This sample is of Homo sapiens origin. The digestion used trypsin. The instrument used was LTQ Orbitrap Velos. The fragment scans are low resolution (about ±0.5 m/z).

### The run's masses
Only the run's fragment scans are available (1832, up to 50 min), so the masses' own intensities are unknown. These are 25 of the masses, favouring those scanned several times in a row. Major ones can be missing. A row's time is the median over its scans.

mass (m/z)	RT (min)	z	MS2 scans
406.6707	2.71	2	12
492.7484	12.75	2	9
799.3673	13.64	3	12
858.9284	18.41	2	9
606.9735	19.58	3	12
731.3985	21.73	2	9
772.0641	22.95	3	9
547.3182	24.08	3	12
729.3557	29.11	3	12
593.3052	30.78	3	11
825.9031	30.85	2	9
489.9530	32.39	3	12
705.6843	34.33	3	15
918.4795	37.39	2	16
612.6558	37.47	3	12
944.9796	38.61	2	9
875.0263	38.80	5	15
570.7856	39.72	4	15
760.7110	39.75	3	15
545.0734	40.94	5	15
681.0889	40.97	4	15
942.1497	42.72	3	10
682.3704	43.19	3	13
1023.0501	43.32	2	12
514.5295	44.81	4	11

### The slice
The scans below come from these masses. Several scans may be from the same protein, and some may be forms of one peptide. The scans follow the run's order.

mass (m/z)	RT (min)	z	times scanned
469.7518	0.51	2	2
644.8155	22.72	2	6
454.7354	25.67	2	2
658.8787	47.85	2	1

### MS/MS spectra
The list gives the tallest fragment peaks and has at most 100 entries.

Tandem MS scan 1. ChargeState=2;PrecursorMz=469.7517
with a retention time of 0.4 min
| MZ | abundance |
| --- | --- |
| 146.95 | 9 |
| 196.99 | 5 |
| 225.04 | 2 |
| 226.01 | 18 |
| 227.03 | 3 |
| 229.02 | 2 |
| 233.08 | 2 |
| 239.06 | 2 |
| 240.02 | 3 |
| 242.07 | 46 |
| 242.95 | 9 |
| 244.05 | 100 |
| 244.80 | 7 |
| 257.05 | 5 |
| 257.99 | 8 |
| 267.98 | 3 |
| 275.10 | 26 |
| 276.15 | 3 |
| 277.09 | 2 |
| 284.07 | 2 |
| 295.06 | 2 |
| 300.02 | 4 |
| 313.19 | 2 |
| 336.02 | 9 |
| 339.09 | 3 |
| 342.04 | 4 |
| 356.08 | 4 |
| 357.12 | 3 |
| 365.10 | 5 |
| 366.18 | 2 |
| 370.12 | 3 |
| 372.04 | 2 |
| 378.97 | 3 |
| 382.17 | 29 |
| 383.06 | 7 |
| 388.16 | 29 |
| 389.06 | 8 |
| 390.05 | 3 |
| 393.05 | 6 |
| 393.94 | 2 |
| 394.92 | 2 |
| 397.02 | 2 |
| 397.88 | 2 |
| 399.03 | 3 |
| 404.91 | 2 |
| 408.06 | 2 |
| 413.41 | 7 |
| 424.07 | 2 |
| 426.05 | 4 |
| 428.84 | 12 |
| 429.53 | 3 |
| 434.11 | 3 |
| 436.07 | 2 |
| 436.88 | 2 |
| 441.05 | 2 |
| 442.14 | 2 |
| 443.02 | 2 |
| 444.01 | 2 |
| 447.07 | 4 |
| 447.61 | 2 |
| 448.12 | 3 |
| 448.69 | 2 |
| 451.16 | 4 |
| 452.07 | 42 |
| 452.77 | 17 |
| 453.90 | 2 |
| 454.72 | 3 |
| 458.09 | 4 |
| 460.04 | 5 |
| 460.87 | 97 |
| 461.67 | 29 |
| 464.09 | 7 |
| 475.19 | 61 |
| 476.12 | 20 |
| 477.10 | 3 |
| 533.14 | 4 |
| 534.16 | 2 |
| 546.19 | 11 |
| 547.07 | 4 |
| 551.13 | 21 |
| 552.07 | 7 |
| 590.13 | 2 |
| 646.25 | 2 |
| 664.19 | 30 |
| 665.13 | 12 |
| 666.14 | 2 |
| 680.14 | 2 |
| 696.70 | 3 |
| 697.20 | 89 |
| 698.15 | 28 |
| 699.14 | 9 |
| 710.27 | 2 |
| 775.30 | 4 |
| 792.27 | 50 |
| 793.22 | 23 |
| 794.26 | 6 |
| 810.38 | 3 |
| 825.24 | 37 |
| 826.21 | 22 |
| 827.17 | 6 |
Peaks accounted for:
| m/z | ion |
|---|---|
| 146.95 | y1 |
| 257.05 | y2-H2O |
| 257.99 | y2-NH3 |
| 275.10 | y2 |
| 370.12 | y3-H2O |
| 388.16 | y3 |
| 389.06 | y3 isotope |
| 447.07 | b4-NH3 |
| 460.87 | parent-H2O++ |
| 464.09 | b4 |
| 475.19 | y4 |
| 476.12 | y4 isotope |
| 533.14 | b5-H2O |
| 551.13 | b5 |
| 552.07 | b5 isotope |
| 646.25 | b6-H2O |
| 664.19 | b6 |
| 665.13 | b6 isotope |
| 775.30 | b7-NH3 |
| 792.27 | b7 |
| 793.22 | b7 isotope |
ID: M(+15.99)TKSSLQK (90%)
Source protein: Dynein axonemal assembly factor 1 (DNAAF1, Q8NEP3)

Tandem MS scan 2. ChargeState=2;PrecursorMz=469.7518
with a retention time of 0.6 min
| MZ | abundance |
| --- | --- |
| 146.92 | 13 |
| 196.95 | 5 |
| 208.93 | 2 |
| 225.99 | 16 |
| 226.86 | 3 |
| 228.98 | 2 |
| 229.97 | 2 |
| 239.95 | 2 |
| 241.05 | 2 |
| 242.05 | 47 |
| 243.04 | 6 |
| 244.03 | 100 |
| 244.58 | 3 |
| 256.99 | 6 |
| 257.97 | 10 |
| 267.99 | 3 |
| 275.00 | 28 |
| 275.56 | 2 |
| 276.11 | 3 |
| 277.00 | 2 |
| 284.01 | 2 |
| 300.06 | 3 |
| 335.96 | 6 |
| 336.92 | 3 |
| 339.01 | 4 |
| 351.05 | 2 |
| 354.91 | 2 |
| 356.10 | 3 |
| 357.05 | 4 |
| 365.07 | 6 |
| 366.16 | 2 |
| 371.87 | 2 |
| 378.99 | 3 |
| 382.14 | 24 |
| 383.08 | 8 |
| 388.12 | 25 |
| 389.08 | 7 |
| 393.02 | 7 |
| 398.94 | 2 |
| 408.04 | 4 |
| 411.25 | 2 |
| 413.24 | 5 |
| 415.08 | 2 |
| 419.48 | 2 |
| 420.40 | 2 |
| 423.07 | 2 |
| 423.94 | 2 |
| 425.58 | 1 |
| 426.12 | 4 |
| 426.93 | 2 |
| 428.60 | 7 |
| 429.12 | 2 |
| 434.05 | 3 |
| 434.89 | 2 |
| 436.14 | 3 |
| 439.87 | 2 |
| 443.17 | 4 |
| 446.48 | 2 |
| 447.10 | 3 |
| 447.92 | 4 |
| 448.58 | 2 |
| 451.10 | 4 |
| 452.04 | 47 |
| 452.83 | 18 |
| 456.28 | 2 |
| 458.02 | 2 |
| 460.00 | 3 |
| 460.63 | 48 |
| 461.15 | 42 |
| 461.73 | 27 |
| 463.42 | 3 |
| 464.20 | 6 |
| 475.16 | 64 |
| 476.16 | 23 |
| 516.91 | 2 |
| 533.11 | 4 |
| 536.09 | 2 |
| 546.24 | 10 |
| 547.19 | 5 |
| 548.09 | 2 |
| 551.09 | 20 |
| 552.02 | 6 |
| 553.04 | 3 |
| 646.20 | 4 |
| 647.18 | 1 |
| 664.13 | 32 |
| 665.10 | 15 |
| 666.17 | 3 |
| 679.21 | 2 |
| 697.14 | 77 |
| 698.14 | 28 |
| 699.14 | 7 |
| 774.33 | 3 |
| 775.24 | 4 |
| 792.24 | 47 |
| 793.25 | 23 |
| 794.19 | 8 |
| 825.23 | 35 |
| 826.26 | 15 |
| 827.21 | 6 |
The same precursor as scan 1 and at about the same time. Recurring here: scan 1's b4, b5, b6, b7, y1, y2, y3 and y4.
Peaks accounted for:
| m/z | ion |
|---|---|
| 146.92 | y1 |
| 256.99 | y2-H2O |
| 257.97 | y2-NH3 |
| 275.00 | y2 |
| 388.12 | y3 |
| 389.08 | y3 isotope |
| 447.10 | b4-NH3 |
| 460.63 | parent-H2O++ |
| 464.20 | b4 |
| 475.16 | y4 |
| 476.16 | y4 isotope |
| 533.11 | b5-H2O |
| 551.09 | b5 |
| 552.02 | b5 isotope |
| 646.20 | b6-H2O |
| 664.13 | b6 |
| 665.10 | b6 isotope |
| 775.24 | b7-NH3 |
| 792.24 | b7 |
| 793.25 | b7 isotope |
ID: M(+15.99)TKSSLQK (90%)
Source protein: Dynein axonemal assembly factor 1 (DNAAF1, Q8NEP3)

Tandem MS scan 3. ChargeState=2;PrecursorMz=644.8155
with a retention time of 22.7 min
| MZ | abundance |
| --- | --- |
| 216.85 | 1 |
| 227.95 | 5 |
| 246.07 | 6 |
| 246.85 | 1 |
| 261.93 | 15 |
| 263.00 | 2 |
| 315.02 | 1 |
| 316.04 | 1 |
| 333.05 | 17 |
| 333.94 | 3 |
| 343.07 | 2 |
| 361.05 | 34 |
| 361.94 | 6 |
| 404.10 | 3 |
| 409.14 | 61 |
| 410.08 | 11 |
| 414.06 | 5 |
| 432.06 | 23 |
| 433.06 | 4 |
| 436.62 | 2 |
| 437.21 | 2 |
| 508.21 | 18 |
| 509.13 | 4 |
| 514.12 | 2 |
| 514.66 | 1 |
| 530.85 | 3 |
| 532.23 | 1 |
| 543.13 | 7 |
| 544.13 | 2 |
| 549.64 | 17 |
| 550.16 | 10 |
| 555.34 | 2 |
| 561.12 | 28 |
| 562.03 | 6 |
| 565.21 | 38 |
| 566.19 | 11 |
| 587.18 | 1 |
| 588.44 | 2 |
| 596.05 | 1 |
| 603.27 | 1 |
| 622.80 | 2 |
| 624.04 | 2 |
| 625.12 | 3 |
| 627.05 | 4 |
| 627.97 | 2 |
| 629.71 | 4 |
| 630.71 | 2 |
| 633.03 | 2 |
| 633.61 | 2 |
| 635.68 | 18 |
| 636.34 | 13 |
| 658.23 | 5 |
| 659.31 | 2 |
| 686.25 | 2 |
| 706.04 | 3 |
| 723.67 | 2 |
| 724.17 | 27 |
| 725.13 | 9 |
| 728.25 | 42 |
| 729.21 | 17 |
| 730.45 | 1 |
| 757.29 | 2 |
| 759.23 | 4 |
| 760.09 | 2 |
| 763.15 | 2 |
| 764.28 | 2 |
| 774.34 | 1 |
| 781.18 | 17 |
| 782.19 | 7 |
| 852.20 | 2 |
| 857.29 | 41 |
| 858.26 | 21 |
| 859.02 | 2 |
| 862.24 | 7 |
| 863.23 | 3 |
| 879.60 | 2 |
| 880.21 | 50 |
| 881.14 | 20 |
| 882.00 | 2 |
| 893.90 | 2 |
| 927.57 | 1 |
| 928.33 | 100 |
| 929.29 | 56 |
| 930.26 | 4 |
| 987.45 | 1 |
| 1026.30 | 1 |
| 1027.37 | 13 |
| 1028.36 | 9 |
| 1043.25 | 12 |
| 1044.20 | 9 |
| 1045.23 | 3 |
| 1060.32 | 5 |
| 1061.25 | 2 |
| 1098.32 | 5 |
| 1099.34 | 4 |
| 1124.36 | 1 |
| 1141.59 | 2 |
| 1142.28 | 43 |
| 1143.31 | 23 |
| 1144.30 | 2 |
Peaks accounted for:
| m/z | ion |
|---|---|
| 227.95 | y2-H2O |
| 246.07 | y2 |
| 261.93 | b3 |
| 333.05 | a4 |
| 343.07 | b4-H2O |
| 361.05 | b4 |
| 361.94 | b4 isotope |
| 404.10 | a5 |
| 409.14 | y3 |
| 410.08 | y3 isotope |
| 414.06 | b5-H2O |
| 432.06 | b5 |
| 433.06 | b5 isotope |
| 508.21 | y4 |
| 509.13 | y4 isotope |
| 514.12 | y9++ |
| 543.13 | b6-H2O |
| 544.13 | b6-H2O isotope |
| 549.64 | y10++ |
| 561.12 | b6 |
| 562.03 | b6 isotope |
| 565.21 | y5 |
| 566.19 | y5 isotope |
| 635.68 | parent-H2O++ |
| 724.17 | b7 |
| 725.13 | b7 isotope |
| 728.25 | y6 |
| 729.21 | y6 isotope |
| 763.15 | b8-H2O |
| 781.18 | b8 |
| 782.19 | b8 isotope |
| 857.29 | y7 |
| 858.26 | y7 isotope |
| 862.24 | b9-H2O |
| 863.23 | b9-H2O isotope |
| 880.21 | b9 |
| 881.14 | b9 isotope |
| 928.33 | y8 |
| 929.29 | y8 isotope |
| 1027.37 | y9 |
| 1028.36 | y9 isotope |
| 1043.25 | b10 |
| 1044.20 | b10 isotope |
| 1142.28 | b11 |
| 1143.31 | b11 isotope |
ID: SCAVAEYGVYVK (99%)
Source protein: Haptoglobin (HP, P00738) (or a close relative)

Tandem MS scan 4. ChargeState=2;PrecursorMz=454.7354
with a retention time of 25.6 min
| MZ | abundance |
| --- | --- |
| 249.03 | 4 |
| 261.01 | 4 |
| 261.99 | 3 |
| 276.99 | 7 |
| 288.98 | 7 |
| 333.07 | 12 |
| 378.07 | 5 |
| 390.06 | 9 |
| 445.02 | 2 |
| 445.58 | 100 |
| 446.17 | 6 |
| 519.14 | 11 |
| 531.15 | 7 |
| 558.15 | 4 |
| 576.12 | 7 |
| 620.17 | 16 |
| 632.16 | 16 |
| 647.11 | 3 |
Peaks accounted for:
| m/z | ion |
|---|---|
| 333.07 | b4 |
| 445.58 | parent-H2O++ |
| 558.15 | y5-H2O |
| 576.12 | y5 |
ID: SSASMAKAR (85%)
Source protein: Olfactory receptor 4K15 (OR4K15, Q8NH41)

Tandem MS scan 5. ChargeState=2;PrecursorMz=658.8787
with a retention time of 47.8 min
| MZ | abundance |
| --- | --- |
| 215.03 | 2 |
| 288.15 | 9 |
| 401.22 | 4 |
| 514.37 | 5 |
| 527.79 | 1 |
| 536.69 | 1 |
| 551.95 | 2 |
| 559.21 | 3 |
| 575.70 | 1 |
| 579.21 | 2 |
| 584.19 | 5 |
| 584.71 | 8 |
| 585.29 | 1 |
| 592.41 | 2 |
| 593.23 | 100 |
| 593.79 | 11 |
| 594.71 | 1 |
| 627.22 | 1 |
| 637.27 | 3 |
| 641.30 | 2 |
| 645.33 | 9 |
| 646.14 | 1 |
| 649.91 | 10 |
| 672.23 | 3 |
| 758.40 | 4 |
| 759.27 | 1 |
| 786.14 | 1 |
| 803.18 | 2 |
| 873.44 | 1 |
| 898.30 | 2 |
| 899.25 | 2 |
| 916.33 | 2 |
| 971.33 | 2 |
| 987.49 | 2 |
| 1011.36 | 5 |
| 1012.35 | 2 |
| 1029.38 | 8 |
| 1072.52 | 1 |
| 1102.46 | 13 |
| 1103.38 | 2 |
Peaks accounted for:
| m/z | ion |
|---|---|
| 288.15 | y2 |
| 401.22 | y3-H2O |
| 584.19 | b6 |
| 593.23 | y10-H2O++ |
| 649.91 | parent-H2O++ |
| 1011.36 | b9-H2O |
| 1029.38 | b9 |
ID: NTALLAWKMIR (40%)
Source protein: ERI1 exoribonuclease 2 (ERI2, A8K979), if the peptide is right

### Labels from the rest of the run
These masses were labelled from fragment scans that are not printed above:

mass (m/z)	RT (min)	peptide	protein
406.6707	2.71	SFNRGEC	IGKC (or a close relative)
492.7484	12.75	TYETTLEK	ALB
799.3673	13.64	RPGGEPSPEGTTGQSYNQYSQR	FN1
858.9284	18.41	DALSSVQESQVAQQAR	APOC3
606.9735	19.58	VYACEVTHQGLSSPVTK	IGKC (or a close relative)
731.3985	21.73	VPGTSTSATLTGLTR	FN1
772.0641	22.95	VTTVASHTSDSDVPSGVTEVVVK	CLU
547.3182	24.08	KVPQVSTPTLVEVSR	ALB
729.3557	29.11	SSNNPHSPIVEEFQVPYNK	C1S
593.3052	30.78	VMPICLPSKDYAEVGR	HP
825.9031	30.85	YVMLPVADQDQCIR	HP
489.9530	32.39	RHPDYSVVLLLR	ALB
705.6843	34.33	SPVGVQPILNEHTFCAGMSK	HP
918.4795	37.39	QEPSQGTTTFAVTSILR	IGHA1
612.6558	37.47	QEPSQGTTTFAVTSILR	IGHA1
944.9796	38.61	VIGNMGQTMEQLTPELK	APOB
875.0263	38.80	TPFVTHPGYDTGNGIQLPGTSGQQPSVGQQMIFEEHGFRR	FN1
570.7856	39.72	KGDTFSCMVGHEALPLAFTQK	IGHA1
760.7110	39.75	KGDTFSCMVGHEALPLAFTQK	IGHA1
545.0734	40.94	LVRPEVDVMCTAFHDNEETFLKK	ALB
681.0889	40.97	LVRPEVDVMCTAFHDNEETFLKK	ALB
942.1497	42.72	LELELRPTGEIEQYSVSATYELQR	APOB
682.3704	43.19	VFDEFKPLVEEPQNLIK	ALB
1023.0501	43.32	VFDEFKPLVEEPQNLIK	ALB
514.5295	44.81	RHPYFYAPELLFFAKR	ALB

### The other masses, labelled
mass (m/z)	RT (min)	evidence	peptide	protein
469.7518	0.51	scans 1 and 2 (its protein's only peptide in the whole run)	M(+15.99)TKSSLQK	DNAAF1 (rests on one peptide)
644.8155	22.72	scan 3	SCAVAEYGVYVK	HP (or a close relative)
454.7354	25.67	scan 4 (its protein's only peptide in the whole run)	SSASMAKAR	OR4K15 (rests on one peptide)
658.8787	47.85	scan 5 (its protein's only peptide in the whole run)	NTALLAWKMIR (only a guess)	ERI2, if the peptide is right (rests on one peptide)